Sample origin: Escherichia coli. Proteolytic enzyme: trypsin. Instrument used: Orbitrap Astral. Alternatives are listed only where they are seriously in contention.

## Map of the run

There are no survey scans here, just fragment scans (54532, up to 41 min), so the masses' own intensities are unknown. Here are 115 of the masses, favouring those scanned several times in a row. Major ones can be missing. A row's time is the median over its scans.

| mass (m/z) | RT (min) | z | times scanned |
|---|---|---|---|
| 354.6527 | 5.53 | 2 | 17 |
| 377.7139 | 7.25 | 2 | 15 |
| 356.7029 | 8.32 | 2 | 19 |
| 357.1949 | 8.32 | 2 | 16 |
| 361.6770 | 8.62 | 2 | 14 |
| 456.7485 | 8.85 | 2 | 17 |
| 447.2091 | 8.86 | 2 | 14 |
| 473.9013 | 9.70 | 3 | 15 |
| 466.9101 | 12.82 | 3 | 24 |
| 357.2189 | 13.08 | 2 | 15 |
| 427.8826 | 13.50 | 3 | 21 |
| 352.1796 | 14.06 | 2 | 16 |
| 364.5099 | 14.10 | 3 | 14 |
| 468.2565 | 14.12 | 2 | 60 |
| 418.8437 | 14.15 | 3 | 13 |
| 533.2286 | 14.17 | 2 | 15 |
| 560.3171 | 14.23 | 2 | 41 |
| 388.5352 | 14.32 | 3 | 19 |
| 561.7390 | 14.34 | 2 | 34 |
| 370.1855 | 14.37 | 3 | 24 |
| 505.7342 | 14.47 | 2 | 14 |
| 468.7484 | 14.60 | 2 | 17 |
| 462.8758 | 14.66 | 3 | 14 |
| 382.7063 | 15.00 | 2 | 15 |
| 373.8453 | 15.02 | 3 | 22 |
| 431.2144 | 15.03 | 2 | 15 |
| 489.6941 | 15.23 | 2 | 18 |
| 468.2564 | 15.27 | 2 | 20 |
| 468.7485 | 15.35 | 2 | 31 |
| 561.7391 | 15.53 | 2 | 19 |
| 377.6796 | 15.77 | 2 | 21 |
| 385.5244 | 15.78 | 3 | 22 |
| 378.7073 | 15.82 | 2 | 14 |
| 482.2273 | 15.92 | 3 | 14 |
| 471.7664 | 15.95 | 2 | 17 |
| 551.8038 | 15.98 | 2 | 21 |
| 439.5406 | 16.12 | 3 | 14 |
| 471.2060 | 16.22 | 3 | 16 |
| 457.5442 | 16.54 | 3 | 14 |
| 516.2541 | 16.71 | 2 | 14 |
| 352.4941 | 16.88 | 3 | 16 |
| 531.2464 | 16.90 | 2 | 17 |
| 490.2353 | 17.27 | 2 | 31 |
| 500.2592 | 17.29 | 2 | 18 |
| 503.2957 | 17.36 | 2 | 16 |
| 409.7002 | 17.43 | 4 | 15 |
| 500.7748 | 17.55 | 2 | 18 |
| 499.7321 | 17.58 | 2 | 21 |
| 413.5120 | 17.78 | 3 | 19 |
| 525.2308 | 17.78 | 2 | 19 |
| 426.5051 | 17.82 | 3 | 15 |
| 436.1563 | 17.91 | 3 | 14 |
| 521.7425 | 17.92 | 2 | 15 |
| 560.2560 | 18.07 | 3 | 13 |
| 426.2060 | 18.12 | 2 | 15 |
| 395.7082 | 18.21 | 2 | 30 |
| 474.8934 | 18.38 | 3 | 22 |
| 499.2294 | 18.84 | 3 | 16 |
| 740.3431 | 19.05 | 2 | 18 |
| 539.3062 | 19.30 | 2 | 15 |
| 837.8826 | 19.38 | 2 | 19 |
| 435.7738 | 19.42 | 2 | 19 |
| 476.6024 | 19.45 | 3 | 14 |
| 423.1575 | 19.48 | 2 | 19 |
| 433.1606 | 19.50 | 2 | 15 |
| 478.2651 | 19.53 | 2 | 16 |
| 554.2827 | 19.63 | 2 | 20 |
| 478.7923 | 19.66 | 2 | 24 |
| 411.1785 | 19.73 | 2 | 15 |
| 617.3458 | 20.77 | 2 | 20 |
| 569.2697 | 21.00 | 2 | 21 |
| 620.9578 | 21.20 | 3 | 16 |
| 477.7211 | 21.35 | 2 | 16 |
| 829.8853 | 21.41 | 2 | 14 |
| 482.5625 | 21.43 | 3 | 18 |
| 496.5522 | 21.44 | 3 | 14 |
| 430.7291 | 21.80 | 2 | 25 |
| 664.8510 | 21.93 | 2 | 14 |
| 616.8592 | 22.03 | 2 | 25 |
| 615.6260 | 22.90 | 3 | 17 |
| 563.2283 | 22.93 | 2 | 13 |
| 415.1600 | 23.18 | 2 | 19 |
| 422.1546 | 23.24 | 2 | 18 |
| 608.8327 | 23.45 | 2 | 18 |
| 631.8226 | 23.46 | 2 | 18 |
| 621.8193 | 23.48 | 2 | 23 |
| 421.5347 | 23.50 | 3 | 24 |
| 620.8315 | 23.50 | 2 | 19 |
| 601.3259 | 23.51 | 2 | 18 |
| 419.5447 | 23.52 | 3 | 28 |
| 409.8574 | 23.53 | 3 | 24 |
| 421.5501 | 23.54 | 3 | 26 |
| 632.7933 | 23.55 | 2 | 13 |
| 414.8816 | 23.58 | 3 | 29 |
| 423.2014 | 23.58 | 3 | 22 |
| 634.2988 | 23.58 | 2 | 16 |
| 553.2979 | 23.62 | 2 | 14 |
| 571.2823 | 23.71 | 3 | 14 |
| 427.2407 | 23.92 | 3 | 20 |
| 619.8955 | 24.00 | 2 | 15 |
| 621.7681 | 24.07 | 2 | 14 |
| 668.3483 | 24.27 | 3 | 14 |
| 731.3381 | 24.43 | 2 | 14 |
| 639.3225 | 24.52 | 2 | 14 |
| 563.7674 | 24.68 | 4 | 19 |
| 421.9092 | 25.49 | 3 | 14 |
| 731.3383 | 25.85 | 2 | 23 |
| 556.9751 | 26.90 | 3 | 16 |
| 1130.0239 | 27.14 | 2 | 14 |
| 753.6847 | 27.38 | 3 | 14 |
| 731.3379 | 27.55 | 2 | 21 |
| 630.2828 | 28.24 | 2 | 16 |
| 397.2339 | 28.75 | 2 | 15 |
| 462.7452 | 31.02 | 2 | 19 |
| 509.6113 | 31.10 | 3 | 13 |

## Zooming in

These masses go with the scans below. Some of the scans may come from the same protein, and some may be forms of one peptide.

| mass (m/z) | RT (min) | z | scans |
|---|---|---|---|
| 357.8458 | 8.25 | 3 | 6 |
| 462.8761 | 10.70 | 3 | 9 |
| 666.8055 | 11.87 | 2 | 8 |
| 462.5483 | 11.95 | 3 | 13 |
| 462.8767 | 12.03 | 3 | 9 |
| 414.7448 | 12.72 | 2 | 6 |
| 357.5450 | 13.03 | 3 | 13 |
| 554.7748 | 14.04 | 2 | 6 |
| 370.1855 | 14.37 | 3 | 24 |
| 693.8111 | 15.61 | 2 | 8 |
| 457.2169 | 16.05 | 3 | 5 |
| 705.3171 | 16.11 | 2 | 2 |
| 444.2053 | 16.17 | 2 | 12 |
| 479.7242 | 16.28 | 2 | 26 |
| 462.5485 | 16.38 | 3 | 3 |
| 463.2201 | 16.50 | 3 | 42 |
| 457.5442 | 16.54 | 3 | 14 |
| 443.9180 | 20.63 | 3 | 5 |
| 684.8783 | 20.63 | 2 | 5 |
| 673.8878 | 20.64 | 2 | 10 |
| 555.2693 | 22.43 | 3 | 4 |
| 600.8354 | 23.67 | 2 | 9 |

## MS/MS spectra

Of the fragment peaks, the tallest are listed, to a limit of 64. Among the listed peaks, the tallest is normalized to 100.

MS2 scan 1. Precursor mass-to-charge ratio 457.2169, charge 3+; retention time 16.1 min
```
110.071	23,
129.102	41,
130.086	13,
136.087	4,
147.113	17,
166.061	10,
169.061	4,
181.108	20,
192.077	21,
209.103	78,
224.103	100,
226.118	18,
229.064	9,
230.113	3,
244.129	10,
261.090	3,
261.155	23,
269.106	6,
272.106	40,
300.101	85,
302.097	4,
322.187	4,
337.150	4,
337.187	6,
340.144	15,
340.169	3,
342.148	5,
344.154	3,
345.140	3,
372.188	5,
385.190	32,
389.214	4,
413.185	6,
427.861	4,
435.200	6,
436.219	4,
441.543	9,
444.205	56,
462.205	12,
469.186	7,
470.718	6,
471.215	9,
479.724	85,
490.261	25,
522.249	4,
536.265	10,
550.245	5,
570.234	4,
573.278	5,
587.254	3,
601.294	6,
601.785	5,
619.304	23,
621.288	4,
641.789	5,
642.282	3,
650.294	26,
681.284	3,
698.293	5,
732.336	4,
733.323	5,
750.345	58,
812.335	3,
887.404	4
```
Peak annotations: none made
Sequence: none found

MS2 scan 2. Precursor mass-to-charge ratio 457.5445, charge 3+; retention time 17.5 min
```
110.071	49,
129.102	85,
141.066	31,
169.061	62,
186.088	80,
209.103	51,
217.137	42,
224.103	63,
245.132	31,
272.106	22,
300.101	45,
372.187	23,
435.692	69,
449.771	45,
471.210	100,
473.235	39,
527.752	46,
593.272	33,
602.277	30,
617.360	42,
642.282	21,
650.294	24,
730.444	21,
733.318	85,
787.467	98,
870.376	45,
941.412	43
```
Peak annotations: 110.071 -> imm(H), 129.102 -> y1-18, 169.061 -> b2-17, 186.088 -> b2, 209.103 -> int. AH, 217.137 -> int. ML-28, 245.132 -> int. ML, 300.101 -> b3-17, 372.187 -> y3, 435.692 -> y7^2, 471.210 -> y8^2, 473.235 -> y4, 527.752 -> y9^2, 593.272 -> y10^2, 602.277 -> y5, 650.294 -> y11^2, 733.318 -> y6, 870.376 -> y7, 941.412 -> y8
Sequence: ANMLAHMETQN[Ammonia-loss]K (low, 40%); or ANMLAHMETQ[Ammonia-loss]NK (very low, 35%)
The site of the modification is ambiguous.
From: Periplasmic chaperone Spy (spy, P77754), if the peptide is right

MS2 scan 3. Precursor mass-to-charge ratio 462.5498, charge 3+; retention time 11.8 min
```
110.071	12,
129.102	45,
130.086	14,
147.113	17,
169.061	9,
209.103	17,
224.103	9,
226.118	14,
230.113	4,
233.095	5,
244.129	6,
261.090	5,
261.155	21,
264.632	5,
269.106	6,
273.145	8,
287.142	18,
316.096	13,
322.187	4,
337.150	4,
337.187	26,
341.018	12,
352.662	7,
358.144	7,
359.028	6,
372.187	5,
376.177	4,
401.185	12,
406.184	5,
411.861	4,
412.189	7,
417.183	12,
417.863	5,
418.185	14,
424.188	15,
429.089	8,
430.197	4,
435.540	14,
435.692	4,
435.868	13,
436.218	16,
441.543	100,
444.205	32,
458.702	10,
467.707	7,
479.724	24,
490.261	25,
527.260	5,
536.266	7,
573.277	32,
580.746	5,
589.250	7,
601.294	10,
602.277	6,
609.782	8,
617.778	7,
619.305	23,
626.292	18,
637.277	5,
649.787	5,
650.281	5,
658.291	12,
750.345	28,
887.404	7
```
Peak annotations: none made
Sequence: no confident match

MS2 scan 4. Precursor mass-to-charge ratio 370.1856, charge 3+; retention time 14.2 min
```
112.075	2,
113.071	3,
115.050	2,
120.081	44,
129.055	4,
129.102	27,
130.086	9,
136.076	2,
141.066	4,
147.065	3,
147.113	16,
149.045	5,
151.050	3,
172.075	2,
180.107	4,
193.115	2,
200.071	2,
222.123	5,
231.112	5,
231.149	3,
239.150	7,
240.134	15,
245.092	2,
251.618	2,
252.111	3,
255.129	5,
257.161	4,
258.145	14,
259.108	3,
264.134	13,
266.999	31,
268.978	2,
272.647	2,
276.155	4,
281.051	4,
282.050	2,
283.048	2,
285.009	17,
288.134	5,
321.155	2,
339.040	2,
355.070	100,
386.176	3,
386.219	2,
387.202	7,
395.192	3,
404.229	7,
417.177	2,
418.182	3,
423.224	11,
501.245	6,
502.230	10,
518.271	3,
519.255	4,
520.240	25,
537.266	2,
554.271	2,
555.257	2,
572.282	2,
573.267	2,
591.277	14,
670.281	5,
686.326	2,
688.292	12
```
Peak annotations: 120.081 -> b2-18^2, 129.102 -> y1-18, 130.086 -> y1-17, 147.113 -> y1, 239.150 -> b2-18, 240.134 -> b2-17, 245.092 -> int. FN[Ammonia-loss], 257.161 -> b2, 258.145 -> y2-18, 276.155 -> y2, 386.219 -> b3-18, 387.202 -> b3-17, 404.229 -> b3, 418.182 -> y7-17^2, 423.224 -> y3, 501.245 -> b4, 519.255 -> y4-18, 520.240 -> y4-17, 537.266 -> y4, 554.271 -> b5-18, 555.257 -> b5-17, 572.282 -> b5, 591.277 -> y5-17, 686.326 -> b6, 688.292 -> y6-17
Sequence: KQFN[Ammonia-loss]ANFEK (very low, 20%); or KQFNAN[Ammonia-loss]FEK (very low, 15%)
The site of the modification is ambiguous.
From: Periplasmic chaperone Spy (spy, P77754), if the peptide is right

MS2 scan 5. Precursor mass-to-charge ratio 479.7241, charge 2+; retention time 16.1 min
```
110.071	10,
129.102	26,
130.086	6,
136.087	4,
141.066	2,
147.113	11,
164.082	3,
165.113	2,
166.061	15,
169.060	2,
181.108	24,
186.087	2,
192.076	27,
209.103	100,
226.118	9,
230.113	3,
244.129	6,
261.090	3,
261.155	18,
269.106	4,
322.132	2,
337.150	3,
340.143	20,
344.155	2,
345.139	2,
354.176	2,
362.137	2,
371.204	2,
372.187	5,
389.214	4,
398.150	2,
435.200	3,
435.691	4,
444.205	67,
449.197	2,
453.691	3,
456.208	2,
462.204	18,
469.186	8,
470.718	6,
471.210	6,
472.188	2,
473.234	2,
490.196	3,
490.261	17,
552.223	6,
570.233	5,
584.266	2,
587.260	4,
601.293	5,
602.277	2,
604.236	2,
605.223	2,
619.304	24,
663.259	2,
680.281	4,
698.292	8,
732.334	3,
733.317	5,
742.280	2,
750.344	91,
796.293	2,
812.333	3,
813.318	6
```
Peak annotations: 110.071 -> imm(H), 129.102 -> y1-18, 130.086 -> y1-17, 147.113 -> y1, 181.108 -> a2, 209.103 -> b2, 230.113 -> int. TQ, 244.129 -> y2-17, 261.090 -> int. ME, 261.155 -> y2, 269.106 -> int. HM, 322.132 -> b3-18, 340.143 -> b3, 344.155 -> int. TQN, 362.137 -> int. MET, 371.204 -> y3-18, 372.187 -> y3-17, 389.214 -> y3, 398.150 -> int. HME, 435.200 -> y7-18^2, 435.691 -> y7-17^2, 444.205 -> y7^2, 469.186 -> b4, 470.718 -> parent-18^2, 471.210 -> parent-17^2, 473.234 -> y4-17, 490.196 -> int. METQ, 490.261 -> y4, 552.223 -> b5-18, 570.233 -> b5, 601.293 -> y5-18, 602.277 -> y5-17, 619.304 -> y5, 680.281 -> b6-18, 698.292 -> b6, 732.334 -> y6-18, 733.317 -> y6-17, 750.344 -> y6, 812.333 -> b7
Sequence: AHMETQNK (high, 99%)
From: Periplasmic chaperone Spy (spy, P77754)

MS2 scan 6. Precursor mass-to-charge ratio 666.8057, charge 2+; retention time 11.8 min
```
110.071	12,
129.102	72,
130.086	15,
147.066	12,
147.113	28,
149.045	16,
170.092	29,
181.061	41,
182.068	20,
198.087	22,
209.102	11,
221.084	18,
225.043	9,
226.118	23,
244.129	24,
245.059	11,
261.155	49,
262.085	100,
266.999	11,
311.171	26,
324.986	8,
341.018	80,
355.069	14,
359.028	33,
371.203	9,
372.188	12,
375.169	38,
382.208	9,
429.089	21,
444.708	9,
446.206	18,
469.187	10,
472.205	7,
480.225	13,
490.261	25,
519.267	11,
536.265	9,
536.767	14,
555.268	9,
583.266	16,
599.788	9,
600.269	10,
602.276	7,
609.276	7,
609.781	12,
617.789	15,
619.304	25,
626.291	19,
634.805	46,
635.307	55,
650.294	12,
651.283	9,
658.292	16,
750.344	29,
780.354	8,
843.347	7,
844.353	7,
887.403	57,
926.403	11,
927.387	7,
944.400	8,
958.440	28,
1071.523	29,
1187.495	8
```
Against scan 5, this peptide measures about 374.16 Da heavier. The peaks in common include that scan's y1, y2, y4, y5 and y6. Moved by the same mass: that scan's b2 to 583.266 (b5 here), b4 to 843.347 (b7 here), b5 to 944.400 (b8 here).
Peak annotations: 110.071 -> imm(H), 129.102 -> y1-18, 130.086 -> y1-17, 147.113 -> y1, 198.087 -> b2-64, 209.102 -> int. AH, 244.129 -> y2-17, 245.059 -> b2-17, 261.155 -> y2, 262.085 -> b2, 311.171 -> b3-64, 371.203 -> y3-18, 372.188 -> y3-17, 375.169 -> b3, 382.208 -> b4-64, 446.206 -> b4, 469.187 -> int. AHME, 490.261 -> y4, 519.267 -> b5-64, 536.265 -> y9^2, 555.268 -> a5, 583.266 -> b5, 602.276 -> y5-17, 609.781 -> y10^2, 619.304 -> y5, 634.805 -> parent-64^2, 635.307 -> parent-64^2 M+1, 658.292 -> parent-17^2, 750.344 -> y6, 843.347 -> b7, 844.353 -> b7 M+1, 887.403 -> y7, 944.400 -> b8, 958.440 -> y8, 1071.523 -> y9
Sequence: NM[Oxidation]LAHMETQNK (high, 99%)
From: Periplasmic chaperone Spy (spy, P77754)

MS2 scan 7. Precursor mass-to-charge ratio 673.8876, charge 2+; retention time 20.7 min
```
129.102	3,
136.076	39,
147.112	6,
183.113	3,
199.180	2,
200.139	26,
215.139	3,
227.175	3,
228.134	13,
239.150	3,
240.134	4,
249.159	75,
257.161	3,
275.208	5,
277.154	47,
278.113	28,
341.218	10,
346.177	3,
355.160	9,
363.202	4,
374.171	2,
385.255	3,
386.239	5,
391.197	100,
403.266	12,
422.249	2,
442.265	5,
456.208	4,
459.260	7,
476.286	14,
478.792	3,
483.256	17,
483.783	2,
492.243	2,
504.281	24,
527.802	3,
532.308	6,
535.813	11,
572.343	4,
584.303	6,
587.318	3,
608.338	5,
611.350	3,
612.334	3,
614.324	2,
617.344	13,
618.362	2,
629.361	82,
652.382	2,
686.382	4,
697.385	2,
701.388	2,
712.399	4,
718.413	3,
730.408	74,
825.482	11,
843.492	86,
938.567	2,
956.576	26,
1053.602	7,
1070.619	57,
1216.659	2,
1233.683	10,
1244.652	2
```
Peak annotations: 129.102 -> y1-18, 136.076 -> imm(Y), 147.112 -> y1, 199.180 -> int. IL-28, 200.139 -> int. NI-28, 215.139 -> int. LT, 227.175 -> int. IL, 228.134 -> int. NI, 249.159 -> a2, 257.161 -> int. QK, 275.208 -> y2, 277.154 -> b2, 278.113 -> int. YN, 341.218 -> int. NIL, 355.160 -> int. PEQ, 363.202 -> a3, 374.171 -> b3-17, 385.255 -> y3-18, 386.239 -> y3-17, 391.197 -> b3, 403.266 -> y3, 422.249 -> y7^2, 442.265 -> int. NILT, 456.208 -> int. TPEQ, 476.286 -> a4, 478.792 -> y8^2, 483.256 -> int. PEQK, 504.281 -> b4, 532.308 -> y4, 535.813 -> y9^2, 608.338 -> y10-18^2, 611.350 -> y5-18, 612.334 -> y5-17, 617.344 -> y10^2, 629.361 -> y5, 701.388 -> b6-17, 712.399 -> y6-18, 718.413 -> b6, 730.408 -> y6, 825.482 -> y7-18, 843.492 -> y7, 938.567 -> y8-18, 956.576 -> y8, 1053.602 -> y9-17, 1070.619 -> y9, 1216.659 -> y10-17, 1233.683 -> y10
Sequence: IYNILTPEQKK (high, 99%)
From: Periplasmic chaperone Spy (spy, P77754)

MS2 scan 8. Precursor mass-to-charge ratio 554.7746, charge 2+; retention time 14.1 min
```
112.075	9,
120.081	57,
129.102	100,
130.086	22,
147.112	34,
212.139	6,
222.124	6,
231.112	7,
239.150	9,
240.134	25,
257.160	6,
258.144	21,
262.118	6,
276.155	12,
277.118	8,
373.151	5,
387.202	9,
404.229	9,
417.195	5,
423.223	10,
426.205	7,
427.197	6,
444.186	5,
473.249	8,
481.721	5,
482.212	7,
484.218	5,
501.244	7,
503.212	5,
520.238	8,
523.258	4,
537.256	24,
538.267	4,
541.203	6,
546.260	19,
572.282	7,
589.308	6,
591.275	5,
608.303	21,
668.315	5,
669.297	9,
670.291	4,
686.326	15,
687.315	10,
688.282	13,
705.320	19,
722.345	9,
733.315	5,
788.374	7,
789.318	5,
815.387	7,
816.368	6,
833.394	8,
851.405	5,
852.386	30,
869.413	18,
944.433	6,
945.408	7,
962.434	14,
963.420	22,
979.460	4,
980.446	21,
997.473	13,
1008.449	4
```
Peak annotations: 120.081 -> imm(F), 129.102 -> y1-18, 130.086 -> y1-17, 147.112 -> y1, 239.150 -> b2-18, 240.134 -> b2-17, 257.160 -> b2, 258.144 -> y2-18, 262.118 -> int. FN, 276.155 -> y2, 277.118 -> int. FE, 387.202 -> b3-17, 404.229 -> b3, 417.195 -> b7^2, 423.223 -> y3, 481.721 -> b8^2, 482.212 -> y8-17^2, 501.244 -> b4-17, 503.212 -> y4-17, 520.238 -> y4, 546.260 -> parent-17^2, 572.282 -> b5-17, 589.308 -> b5, 591.275 -> y5, 668.315 -> b6-18, 669.297 -> b6-17, 686.326 -> b6, 687.315 -> y6-18, 705.320 -> y6, 815.387 -> b7-18, 816.368 -> b7-17, 833.394 -> b7, 852.386 -> y7, 944.433 -> b8-18, 945.408 -> b8-17, 962.434 -> b8, 963.420 -> y8-17, 980.446 -> y8
Sequence: KQFNAN[Ammonia-loss]FEK (low, 40%); or KQFN[Ammonia-loss]ANFEK (very low, 35%)
The site of the modification is ambiguous.
From: Periplasmic chaperone Spy (spy, P77754), if the peptide is right

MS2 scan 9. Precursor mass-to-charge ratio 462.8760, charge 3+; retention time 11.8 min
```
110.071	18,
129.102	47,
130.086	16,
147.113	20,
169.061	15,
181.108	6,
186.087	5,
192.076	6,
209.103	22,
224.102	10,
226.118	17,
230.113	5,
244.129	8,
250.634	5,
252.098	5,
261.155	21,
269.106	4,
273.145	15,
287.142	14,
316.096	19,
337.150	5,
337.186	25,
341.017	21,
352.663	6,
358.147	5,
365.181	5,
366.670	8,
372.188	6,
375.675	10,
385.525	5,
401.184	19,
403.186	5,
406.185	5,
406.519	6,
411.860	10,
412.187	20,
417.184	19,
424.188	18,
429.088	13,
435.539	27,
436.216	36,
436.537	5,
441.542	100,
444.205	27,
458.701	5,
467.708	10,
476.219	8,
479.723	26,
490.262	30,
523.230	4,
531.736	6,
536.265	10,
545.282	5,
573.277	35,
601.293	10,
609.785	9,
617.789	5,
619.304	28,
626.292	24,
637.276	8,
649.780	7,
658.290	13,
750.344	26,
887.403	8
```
Relative to scan 6, this peptide measures about 54.01 Da heavier. The peaks in common include that scan's y1, y2, y4, y5, y6, y7, y9^2 and y10^2. Shifted by that mass: that scan's b2 to 316.096 (b3 here), b5 to 637.276 (b6 here).
Peak annotations: 110.071 -> imm(H), 129.102 -> y1-18, 130.086 -> y1-17, 147.113 -> y1, 169.061 -> b2, 244.129 -> y2-17, 252.098 -> b3-64, 261.155 -> y2, 316.096 -> b3, 365.181 -> b4-64, 366.670 -> y6-18^2, 372.188 -> y3-17, 375.675 -> y6^2, 436.216 -> b5-64, 441.542 -> parent-64^3, 444.205 -> y7^2, 479.723 -> y8^2, 490.262 -> y4, 536.265 -> y9^2, 573.277 -> b6-64, 601.293 -> y5-18, 609.785 -> y10^2, 619.304 -> y5, 626.292 -> y11-64^2, 637.276 -> b6, 649.780 -> y11-17^2, 658.290 -> y11^2, 750.344 -> y6, 887.403 -> y7
Sequence: AN[Ammonia-loss]M[Oxidation]LAHMETQNK (medium, 75%)
From: Periplasmic chaperone Spy (spy, P77754), if the peptide is right

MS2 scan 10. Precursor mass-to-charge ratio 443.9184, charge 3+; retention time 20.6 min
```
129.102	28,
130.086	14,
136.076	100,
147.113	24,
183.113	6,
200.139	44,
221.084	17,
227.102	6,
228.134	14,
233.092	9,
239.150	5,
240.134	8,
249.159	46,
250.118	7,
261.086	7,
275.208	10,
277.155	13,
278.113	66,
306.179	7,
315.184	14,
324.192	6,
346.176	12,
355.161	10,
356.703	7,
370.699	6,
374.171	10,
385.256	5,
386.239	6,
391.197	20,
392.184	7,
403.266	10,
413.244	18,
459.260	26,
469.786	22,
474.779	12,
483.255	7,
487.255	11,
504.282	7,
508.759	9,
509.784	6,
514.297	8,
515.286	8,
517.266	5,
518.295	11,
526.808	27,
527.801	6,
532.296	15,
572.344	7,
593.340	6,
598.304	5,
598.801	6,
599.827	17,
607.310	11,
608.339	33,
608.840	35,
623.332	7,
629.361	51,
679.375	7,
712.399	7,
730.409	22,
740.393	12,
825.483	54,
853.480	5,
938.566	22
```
Peak annotations: none made
Sequence: none found

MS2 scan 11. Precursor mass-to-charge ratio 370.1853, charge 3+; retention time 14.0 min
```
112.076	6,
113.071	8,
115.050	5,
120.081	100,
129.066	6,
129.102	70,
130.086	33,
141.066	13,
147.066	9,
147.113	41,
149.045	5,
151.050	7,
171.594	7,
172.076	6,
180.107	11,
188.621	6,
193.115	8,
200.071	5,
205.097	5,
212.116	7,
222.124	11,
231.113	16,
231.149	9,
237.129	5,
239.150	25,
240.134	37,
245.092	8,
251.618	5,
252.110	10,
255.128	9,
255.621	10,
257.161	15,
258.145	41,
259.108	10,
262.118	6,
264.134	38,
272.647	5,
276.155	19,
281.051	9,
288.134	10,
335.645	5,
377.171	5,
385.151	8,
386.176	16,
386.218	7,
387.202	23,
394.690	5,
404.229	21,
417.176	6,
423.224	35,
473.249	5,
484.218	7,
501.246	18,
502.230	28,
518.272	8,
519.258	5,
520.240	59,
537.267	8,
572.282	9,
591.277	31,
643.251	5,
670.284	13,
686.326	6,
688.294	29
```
Peak annotations: none made
Sequence: no confident match

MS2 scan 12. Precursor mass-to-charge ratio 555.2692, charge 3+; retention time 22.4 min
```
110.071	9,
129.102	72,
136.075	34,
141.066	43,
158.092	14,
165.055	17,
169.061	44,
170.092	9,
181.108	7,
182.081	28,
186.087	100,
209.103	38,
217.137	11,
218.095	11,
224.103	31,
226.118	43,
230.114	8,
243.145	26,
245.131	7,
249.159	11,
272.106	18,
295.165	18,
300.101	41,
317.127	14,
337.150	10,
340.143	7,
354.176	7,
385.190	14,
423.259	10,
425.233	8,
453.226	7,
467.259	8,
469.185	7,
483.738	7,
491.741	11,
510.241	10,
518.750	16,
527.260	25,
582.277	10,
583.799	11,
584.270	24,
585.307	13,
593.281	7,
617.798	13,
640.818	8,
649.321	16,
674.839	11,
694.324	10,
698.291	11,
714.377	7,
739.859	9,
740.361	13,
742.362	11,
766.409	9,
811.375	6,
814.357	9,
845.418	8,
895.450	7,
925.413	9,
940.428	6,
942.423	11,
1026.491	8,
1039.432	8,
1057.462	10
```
Peak annotations: 110.071 -> imm(H), 136.075 -> imm(Y), 158.092 -> a2, 169.061 -> b2-17, 182.081 -> y1, 186.087 -> b2, 295.165 -> y2, 300.101 -> b3-17, 317.127 -> b3, 340.143 -> int. AHM, 423.259 -> y3, 453.226 -> int. MLAH, 469.185 -> int. AHME, 582.277 -> y9^2, 617.798 -> y10^2, 739.859 -> y12^2, 740.361 -> y12^2 M+1, 766.409 -> y6, 895.450 -> y7, 1026.491 -> y8
Sequence: ANMLAHMETQNKIY (high, 99%)
From: Periplasmic chaperone Spy (spy, P77754)

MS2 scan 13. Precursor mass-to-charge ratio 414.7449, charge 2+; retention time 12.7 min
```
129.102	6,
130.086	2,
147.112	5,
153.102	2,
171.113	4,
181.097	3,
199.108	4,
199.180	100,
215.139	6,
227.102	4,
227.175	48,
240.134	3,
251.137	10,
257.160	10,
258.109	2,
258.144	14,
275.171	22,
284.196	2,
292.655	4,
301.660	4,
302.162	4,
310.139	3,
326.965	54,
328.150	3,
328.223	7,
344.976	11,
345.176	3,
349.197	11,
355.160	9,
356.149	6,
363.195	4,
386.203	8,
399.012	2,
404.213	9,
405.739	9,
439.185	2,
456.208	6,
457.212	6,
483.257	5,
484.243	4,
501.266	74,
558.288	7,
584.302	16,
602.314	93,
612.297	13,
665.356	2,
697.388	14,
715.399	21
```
Peak annotations: 129.102 -> y1-18, 130.086 -> y1-17, 147.112 -> y1, 171.113 -> int. TP-28, 181.097 -> int. TP-18, 199.108 -> int. TP, 199.180 -> a2, 215.139 -> int. LT, 227.102 -> int. PE, 227.175 -> b2, 251.137 -> y4^2, 257.160 -> y2-18, 258.109 -> int. EQ, 258.144 -> y2-17, 275.171 -> y2, 292.655 -> y5-18^2, 301.660 -> y5^2, 310.139 -> int. TPE-18, 328.150 -> int. TPE, 328.223 -> b3, 349.197 -> y6-18^2, 355.160 -> int. PEQ, 386.203 -> y3-18, 404.213 -> y3, 405.739 -> parent-18^2, 456.208 -> int. TPEQ, 483.257 -> y4-18, 484.243 -> y4-17, 501.266 -> y4, 584.302 -> y5-18, 602.314 -> y5, 665.356 -> b6-17, 697.388 -> y6-18, 715.399 -> y6
Sequence: ILTPEQK (high, 99%)
From: Periplasmic chaperone Spy (spy, P77754)

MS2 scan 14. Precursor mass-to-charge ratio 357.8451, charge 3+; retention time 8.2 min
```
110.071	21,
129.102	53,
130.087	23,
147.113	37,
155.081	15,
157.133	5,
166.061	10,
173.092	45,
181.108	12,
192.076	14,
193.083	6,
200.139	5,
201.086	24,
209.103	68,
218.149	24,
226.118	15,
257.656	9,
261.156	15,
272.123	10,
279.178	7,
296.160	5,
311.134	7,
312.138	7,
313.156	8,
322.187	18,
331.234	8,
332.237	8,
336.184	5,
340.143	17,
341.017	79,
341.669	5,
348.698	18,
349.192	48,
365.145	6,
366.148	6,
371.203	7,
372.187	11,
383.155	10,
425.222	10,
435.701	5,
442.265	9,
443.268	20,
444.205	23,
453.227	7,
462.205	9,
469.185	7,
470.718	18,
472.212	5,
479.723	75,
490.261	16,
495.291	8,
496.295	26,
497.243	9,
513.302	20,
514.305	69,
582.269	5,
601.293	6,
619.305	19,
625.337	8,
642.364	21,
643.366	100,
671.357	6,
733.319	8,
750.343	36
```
Against scan 5, this peptide measures about 113.08 Da heavier. The peaks in common include that scan's y1, y2, y4, y5, y6 and y7^2. Moved by the same mass: that scan's b2 to 322.187 (b3 here), b3 to 453.227 (b4 here), b4 to 582.269 (b5 here).
Peak annotations: 110.071 -> imm(H), 129.102 -> y1-18, 130.087 -> y1-17, 147.113 -> y1, 157.133 -> a2, 261.156 -> y2, 322.187 -> b3, 340.143 -> int. AHM, 371.203 -> y3-18, 372.187 -> y3-17, 444.205 -> y7^2, 453.227 -> b4, 469.185 -> int. AHME, 470.718 -> y8-18^2, 479.723 -> y8^2, 490.261 -> y4, 582.269 -> b5, 601.293 -> y5-18, 619.305 -> y5, 733.319 -> y6-17, 750.343 -> y6
Sequence: LAHMETQNK (high, 99%)
From: Periplasmic chaperone Spy (spy, P77754)

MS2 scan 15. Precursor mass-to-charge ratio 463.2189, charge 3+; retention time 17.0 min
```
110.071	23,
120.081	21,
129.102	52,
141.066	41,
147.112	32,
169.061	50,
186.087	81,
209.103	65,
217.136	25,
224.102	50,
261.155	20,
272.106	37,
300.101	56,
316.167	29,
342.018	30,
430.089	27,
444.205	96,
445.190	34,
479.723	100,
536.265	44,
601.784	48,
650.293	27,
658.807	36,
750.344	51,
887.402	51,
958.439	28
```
Compared with scan 12, the neutral mass is about 276.15 Da lighter. Recurring here: scan 12's b2. Moved by the same mass, divided by the ion's charge: scan 12's y3 to 147.112 (y1 here), y8 to 750.344 (y6 here), y9^2 to 444.205 (y7^2 here), y10^2 to 479.723 (y8^2 here), y12^2 to 601.784 (y10^2 here).
Peak annotations: 110.071 -> imm(H), 129.102 -> y1-18, 147.112 -> y1, 169.061 -> b2-17, 186.087 -> b2, 209.103 -> int. AH, 261.155 -> y2, 300.101 -> b3-17, 316.167 -> int. MLA, 444.205 -> y7^2, 479.723 -> y8^2, 536.265 -> y9^2, 601.784 -> y10^2, 650.293 -> y11-17^2, 658.807 -> y11^2, 750.344 -> y6, 887.402 -> y7, 958.439 -> y8
Sequence: ANMLAHMETQNK (high, 99%)
From: Periplasmic chaperone Spy (spy, P77754)

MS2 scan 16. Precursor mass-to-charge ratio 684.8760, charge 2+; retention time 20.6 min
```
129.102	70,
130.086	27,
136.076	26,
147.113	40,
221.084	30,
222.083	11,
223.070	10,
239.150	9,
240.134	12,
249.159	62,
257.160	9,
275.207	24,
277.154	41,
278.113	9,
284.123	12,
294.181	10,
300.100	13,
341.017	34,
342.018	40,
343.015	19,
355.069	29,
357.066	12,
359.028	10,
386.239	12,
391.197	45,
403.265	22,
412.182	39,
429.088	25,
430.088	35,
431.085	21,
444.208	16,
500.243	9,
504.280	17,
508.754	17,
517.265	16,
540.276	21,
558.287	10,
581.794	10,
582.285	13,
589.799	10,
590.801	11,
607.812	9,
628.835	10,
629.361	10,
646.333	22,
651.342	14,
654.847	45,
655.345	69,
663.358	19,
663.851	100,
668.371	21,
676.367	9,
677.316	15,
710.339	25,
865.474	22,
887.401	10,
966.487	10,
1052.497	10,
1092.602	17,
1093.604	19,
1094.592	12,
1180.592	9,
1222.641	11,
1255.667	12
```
Compared with scan 7, the neutral mass is about 21.98 Da heavier. The peaks in common include that scan's b2, b3, b4, y1, y2 and y3. Moved by the same mass: scan 7's y5 to 651.342, y7 to 865.474, y9 to 1092.602, y10 to 1255.667.
Peak annotations: 129.102 -> y1-18, 130.086 -> y1-17, 136.076 -> imm(Y), 147.113 -> y1, 249.159 -> a2, 275.207 -> y2, 277.154 -> b2, 386.239 -> y3-17, 391.197 -> b3, 403.265 -> y3, 504.280 -> b4, 651.342 -> y5, 676.367 -> parent-17^2, 865.474 -> y7, 966.487 -> b8, 1092.602 -> y9, 1093.604 -> y9 M+1, 1222.641 -> b10, 1255.667 -> y10
Sequence: IYNILTPEQKK with a sodium ion in place of a proton (+21.982 Da) (unlocalised) (fairly high, 90%)
From: Periplasmic chaperone Spy (spy, P77754)

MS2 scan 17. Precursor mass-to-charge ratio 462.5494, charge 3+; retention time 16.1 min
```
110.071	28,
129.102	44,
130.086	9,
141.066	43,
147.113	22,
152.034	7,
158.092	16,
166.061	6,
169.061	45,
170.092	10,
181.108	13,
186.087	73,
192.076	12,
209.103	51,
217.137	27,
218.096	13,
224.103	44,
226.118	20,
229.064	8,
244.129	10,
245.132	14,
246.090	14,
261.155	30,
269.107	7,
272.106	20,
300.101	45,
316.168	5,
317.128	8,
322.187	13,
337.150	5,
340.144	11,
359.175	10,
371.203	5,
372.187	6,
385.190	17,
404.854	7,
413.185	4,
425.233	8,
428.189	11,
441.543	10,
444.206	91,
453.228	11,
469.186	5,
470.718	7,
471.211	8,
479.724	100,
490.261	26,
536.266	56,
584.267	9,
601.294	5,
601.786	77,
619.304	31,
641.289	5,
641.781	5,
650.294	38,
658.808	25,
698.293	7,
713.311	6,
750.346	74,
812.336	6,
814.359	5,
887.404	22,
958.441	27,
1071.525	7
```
Peak annotations: none made
Sequence: no confident match

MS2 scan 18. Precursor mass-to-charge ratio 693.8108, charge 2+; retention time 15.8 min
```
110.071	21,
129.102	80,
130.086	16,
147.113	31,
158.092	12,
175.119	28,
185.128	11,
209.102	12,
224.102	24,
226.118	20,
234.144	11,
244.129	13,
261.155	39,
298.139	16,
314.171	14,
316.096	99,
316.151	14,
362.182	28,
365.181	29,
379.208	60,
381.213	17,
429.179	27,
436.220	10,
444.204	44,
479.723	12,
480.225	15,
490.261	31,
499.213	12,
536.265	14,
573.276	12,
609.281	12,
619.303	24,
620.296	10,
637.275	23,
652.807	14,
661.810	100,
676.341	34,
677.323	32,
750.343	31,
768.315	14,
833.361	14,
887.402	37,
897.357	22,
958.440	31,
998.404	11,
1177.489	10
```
Compared with scan 15, the neutral mass is about 1.03 Da lighter. Shared peaks include scan 15's y1, y2, y6, y7, y7^2, y8, y8^2 and y9^2.
Peak annotations: 110.071 -> imm(H), 129.102 -> y1-18, 130.086 -> y1-17, 147.113 -> y1, 185.128 -> int. LA, 209.102 -> int. AH, 244.129 -> y2-17, 261.155 -> y2, 316.096 -> b3, 365.181 -> b4-64, 429.179 -> b4, 436.220 -> b5-64, 444.204 -> y7^2, 479.723 -> y8^2, 490.261 -> y4, 536.265 -> y9^2, 573.276 -> b6-64, 609.281 -> a6, 619.303 -> y5, 637.275 -> b6, 661.810 -> parent-64^2, 750.343 -> y6, 768.315 -> b7, 833.361 -> b8-64, 887.402 -> y7, 897.357 -> b8, 958.440 -> y8, 998.404 -> b9
Sequence: AN[Ammonia-loss]M[Oxidation]LAHMETQNK (medium, 75%)
From: Periplasmic chaperone Spy (spy, P77754), if the peptide is right

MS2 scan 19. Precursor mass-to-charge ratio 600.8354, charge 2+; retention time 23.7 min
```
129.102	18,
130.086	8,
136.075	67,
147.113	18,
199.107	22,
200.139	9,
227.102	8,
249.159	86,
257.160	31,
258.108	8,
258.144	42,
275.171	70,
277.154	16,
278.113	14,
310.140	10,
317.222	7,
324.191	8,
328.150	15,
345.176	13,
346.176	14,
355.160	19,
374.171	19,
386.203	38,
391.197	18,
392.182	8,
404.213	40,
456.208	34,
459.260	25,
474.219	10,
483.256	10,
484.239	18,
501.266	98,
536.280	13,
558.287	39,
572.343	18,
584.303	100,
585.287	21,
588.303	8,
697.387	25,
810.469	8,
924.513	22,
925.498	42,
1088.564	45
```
Against scan 7, this peptide measures about 146.10 Da lighter. Shared peaks include that scan's b2, b3 and y1. Moved by the same mass: that scan's y6 to 584.303 (y5 here), y7 to 697.387 (y6 here), y8 to 810.469 (y7 here), y9 to 924.513 (y8 here).
Peak annotations: 129.102 -> y1-18, 130.086 -> y1-17, 136.075 -> imm(Y), 147.113 -> y1, 199.107 -> int. PE-28, 227.102 -> int. PE, 249.159 -> a2, 257.160 -> y2-18, 258.108 -> int. EQ, 258.144 -> y2-17, 275.171 -> y2, 277.154 -> b2, 278.113 -> int. YN, 310.140 -> int. T[Dehydrated]PE, 355.160 -> int. PEQ, 374.171 -> b3-17, 386.203 -> y3-18, 391.197 -> b3, 404.213 -> y3, 483.256 -> y4-18, 484.239 -> y4-17, 501.266 -> y4, 584.303 -> y5, 697.387 -> y6, 810.469 -> y7, 924.513 -> y8
Sequence: IYNILT[Dehydrated]PEQK (fairly high, 90%)
From: Periplasmic chaperone Spy (spy, P77754)

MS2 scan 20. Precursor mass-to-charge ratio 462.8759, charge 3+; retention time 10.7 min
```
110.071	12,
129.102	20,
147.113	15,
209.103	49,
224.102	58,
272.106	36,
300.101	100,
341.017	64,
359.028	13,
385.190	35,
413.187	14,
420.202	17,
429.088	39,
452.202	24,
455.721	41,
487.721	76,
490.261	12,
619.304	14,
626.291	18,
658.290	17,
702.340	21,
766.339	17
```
Compared with scan 6, the neutral mass is about 54.01 Da heavier. Recurring here: that scan's y1, y4 and y5.
Peak annotations: 110.071 -> imm(H), 129.102 -> y1-18, 147.113 -> y1, 209.103 -> int. AH, 272.106 -> a3, 300.101 -> b3, 385.190 -> a4, 413.187 -> b4, 420.202 -> y7-64^2, 452.202 -> y7^2, 455.721 -> y8-64^2, 487.721 -> y8^2, 490.261 -> y4, 619.304 -> y5, 626.291 -> y11-64^2, 658.290 -> y11^2, 702.340 -> y6-64, 766.339 -> y6
Sequence: AN[Ammonia-loss]MLAHM[Oxidation]ETQNK (medium, 70%)
From: Periplasmic chaperone Spy (spy, P77754), if the peptide is right

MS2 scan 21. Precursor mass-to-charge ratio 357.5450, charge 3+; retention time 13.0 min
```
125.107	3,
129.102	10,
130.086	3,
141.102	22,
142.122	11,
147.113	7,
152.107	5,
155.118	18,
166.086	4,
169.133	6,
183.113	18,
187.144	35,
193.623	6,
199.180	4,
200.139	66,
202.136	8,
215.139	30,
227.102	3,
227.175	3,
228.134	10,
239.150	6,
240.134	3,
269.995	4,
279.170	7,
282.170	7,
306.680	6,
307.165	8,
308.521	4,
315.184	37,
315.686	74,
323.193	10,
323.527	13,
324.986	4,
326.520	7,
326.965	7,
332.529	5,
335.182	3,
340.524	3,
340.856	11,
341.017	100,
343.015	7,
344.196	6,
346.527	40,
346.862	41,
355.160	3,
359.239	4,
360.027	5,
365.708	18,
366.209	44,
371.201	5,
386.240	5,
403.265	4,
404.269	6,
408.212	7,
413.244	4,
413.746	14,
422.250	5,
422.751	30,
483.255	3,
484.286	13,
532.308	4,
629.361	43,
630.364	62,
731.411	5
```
Compared with scan 7, this peptide measures about 276.15 Da lighter. Shared peaks include that scan's y1, y3, y4, y5 and y7^2. Moved by the same mass: scan 7's b4 to 228.134 (b2 here).
Peak annotations: 129.102 -> y1-18, 130.086 -> y1-17, 147.113 -> y1, 193.623 -> y3-17^2, 200.139 -> a2, 202.136 -> y3^2, 228.134 -> b2, 315.184 -> y5^2, 355.160 -> int. PEQ, 365.708 -> y6^2, 386.240 -> y3-17, 403.265 -> y3, 413.244 -> y7-18^2, 422.250 -> y7^2, 483.255 -> int. PEQK, 532.308 -> y4, 629.361 -> y5
Sequence: NILTPEQKK (high, 99%)
From: Periplasmic chaperone Spy (spy, P77754)

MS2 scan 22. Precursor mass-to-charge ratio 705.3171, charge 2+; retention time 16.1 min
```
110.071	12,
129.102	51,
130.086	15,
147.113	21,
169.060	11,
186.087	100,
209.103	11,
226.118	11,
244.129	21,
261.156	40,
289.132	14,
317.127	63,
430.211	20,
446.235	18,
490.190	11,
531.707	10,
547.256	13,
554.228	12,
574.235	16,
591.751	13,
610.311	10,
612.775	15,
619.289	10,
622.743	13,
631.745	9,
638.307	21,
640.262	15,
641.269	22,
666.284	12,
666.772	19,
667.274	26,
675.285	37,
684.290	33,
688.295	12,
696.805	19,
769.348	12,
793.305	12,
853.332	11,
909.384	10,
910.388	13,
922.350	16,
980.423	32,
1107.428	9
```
Against scan 15, the neutral mass is about 21.98 Da heavier. Recurring here: scan 15's b2, y1 and y2. Shifted by that mass, divided by the ion's charge: that scan's y7 to 909.384, y8 to 980.423, y9^2 to 547.256, y10^2 to 612.775.
Peak annotations: 110.071 -> imm(H), 129.102 -> y1-18, 130.086 -> y1-17, 147.113 -> y1, 169.060 -> b2-17, 186.087 -> b2, 209.103 -> int. AH, 244.129 -> y2-17, 261.156 -> y2, 289.132 -> a3, 317.127 -> b3, 430.211 -> b4, 547.256 -> y9^2, 610.311 -> a6, 612.775 -> y10^2, 638.307 -> b6, 696.805 -> parent-17^2, 769.348 -> b7, 909.384 -> y7, 980.423 -> y8
Sequence: ANMLAHMETQNK plus a sodium ion in place of a proton (+21.982 Da), site not determined (fairly high, 90%)
From: Periplasmic chaperone Spy (spy, P77754)

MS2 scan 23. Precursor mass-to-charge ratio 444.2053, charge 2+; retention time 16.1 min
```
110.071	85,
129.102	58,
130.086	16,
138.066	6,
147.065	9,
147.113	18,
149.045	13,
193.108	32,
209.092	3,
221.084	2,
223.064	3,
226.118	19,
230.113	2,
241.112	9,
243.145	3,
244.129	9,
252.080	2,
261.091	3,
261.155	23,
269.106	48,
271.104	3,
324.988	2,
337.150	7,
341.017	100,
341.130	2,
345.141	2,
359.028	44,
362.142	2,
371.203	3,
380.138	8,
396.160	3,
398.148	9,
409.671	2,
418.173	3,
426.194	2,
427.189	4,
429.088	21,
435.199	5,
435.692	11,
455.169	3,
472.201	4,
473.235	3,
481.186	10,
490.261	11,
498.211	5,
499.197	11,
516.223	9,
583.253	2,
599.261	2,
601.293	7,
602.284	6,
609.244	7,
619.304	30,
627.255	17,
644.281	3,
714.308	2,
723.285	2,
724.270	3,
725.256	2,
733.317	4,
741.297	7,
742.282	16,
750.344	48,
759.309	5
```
Relative to scan 5, the neutral mass is about 71.04 Da lighter. Recurring here: that scan's y1, y2, y4, y5 and y6. Shifted by that mass: scan 5's b3 to 269.106 (b2 here), b4 to 398.148 (b3 here), b5 to 499.197 (b4 here), b6 to 627.255 (b5 here), b7 to 741.297 (b6 here).
Peak annotations: 110.071 -> imm(H), 129.102 -> y1-18, 130.086 -> y1-17, 147.113 -> y1, 230.113 -> int. TQ, 241.112 -> a2, 243.145 -> y2-18, 244.129 -> y2-17, 261.091 -> int. ME, 261.155 -> y2, 269.106 -> b2, 371.203 -> y3-18, 380.138 -> b3-18, 398.148 -> b3, 435.199 -> parent-18^2, 435.692 -> parent-17^2, 473.235 -> y4-17, 481.186 -> b4-18, 490.261 -> y4, 499.197 -> b4, 599.261 -> a5, 601.293 -> y5-18, 609.244 -> b5-18, 619.304 -> y5, 627.255 -> b5, 723.285 -> b6-18, 724.270 -> b6-17, 733.317 -> y6-17, 741.297 -> b6, 750.344 -> y6
Sequence: HMETQNK (high, 99%)
From: Periplasmic chaperone Spy (spy, P77754)

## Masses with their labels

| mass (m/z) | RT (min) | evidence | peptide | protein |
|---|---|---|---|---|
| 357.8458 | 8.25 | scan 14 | LAHMETQNK | spy |
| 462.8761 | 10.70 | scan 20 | AN[Ammonia-loss]MLAHM[Oxidation]ETQNK (uncertain) | spy, if the peptide is right |
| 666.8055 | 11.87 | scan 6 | NM[Oxidation]LAHMETQNK | spy |
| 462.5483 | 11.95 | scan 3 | unlabelled | - |
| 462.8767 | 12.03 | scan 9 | AN[Ammonia-loss]M[Oxidation]LAHMETQNK (uncertain) | spy, if the peptide is right |
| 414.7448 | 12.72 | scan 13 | ILTPEQK | spy |
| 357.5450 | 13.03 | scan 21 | NILTPEQKK | spy |
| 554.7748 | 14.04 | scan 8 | KQFNAN[Ammonia-loss]FEK (only a guess) | spy, if the peptide is right |
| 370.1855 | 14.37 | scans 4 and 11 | KQFN[Ammonia-loss]ANFEK (only a guess) | spy, if the peptide is right |
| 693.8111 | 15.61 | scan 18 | AN[Ammonia-loss]M[Oxidation]LAHMETQNK (uncertain) | spy, if the peptide is right |
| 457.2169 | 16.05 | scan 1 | unlabelled | - |
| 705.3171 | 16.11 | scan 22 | ANMLAHMETQNK and a sodium ion in place of a proton (+21.982 Da), position not fixed by the fragments | spy |
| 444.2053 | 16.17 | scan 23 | HMETQNK | spy |
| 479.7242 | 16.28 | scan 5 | AHMETQNK | spy |
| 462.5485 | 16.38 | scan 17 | unlabelled | - |
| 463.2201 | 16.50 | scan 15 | ANMLAHMETQNK | spy |
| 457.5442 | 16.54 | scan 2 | ANMLAHMETQN[Ammonia-loss]K (only a guess) | spy, if the peptide is right |
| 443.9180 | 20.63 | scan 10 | unlabelled | - |
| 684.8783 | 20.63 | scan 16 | IYNILTPEQKK with a sodium ion in place of a proton (+21.982 Da); the site is not settled | spy |
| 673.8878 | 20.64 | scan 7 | IYNILTPEQKK | spy |
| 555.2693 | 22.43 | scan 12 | ANMLAHMETQNKIY | spy |
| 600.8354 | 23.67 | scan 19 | IYNILT[Dehydrated]PEQK | spy |

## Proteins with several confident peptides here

- Scans 5, 6, 7, 12, 13, 14, 15, 16, 19, 21, 22 and 23: 10 peptides of Periplasmic chaperone Spy (spy, P77754). These scans cover residues 114-136 of its 161 residues. Scans 2, 4, 8, 9, 18 and 20 may belong here too.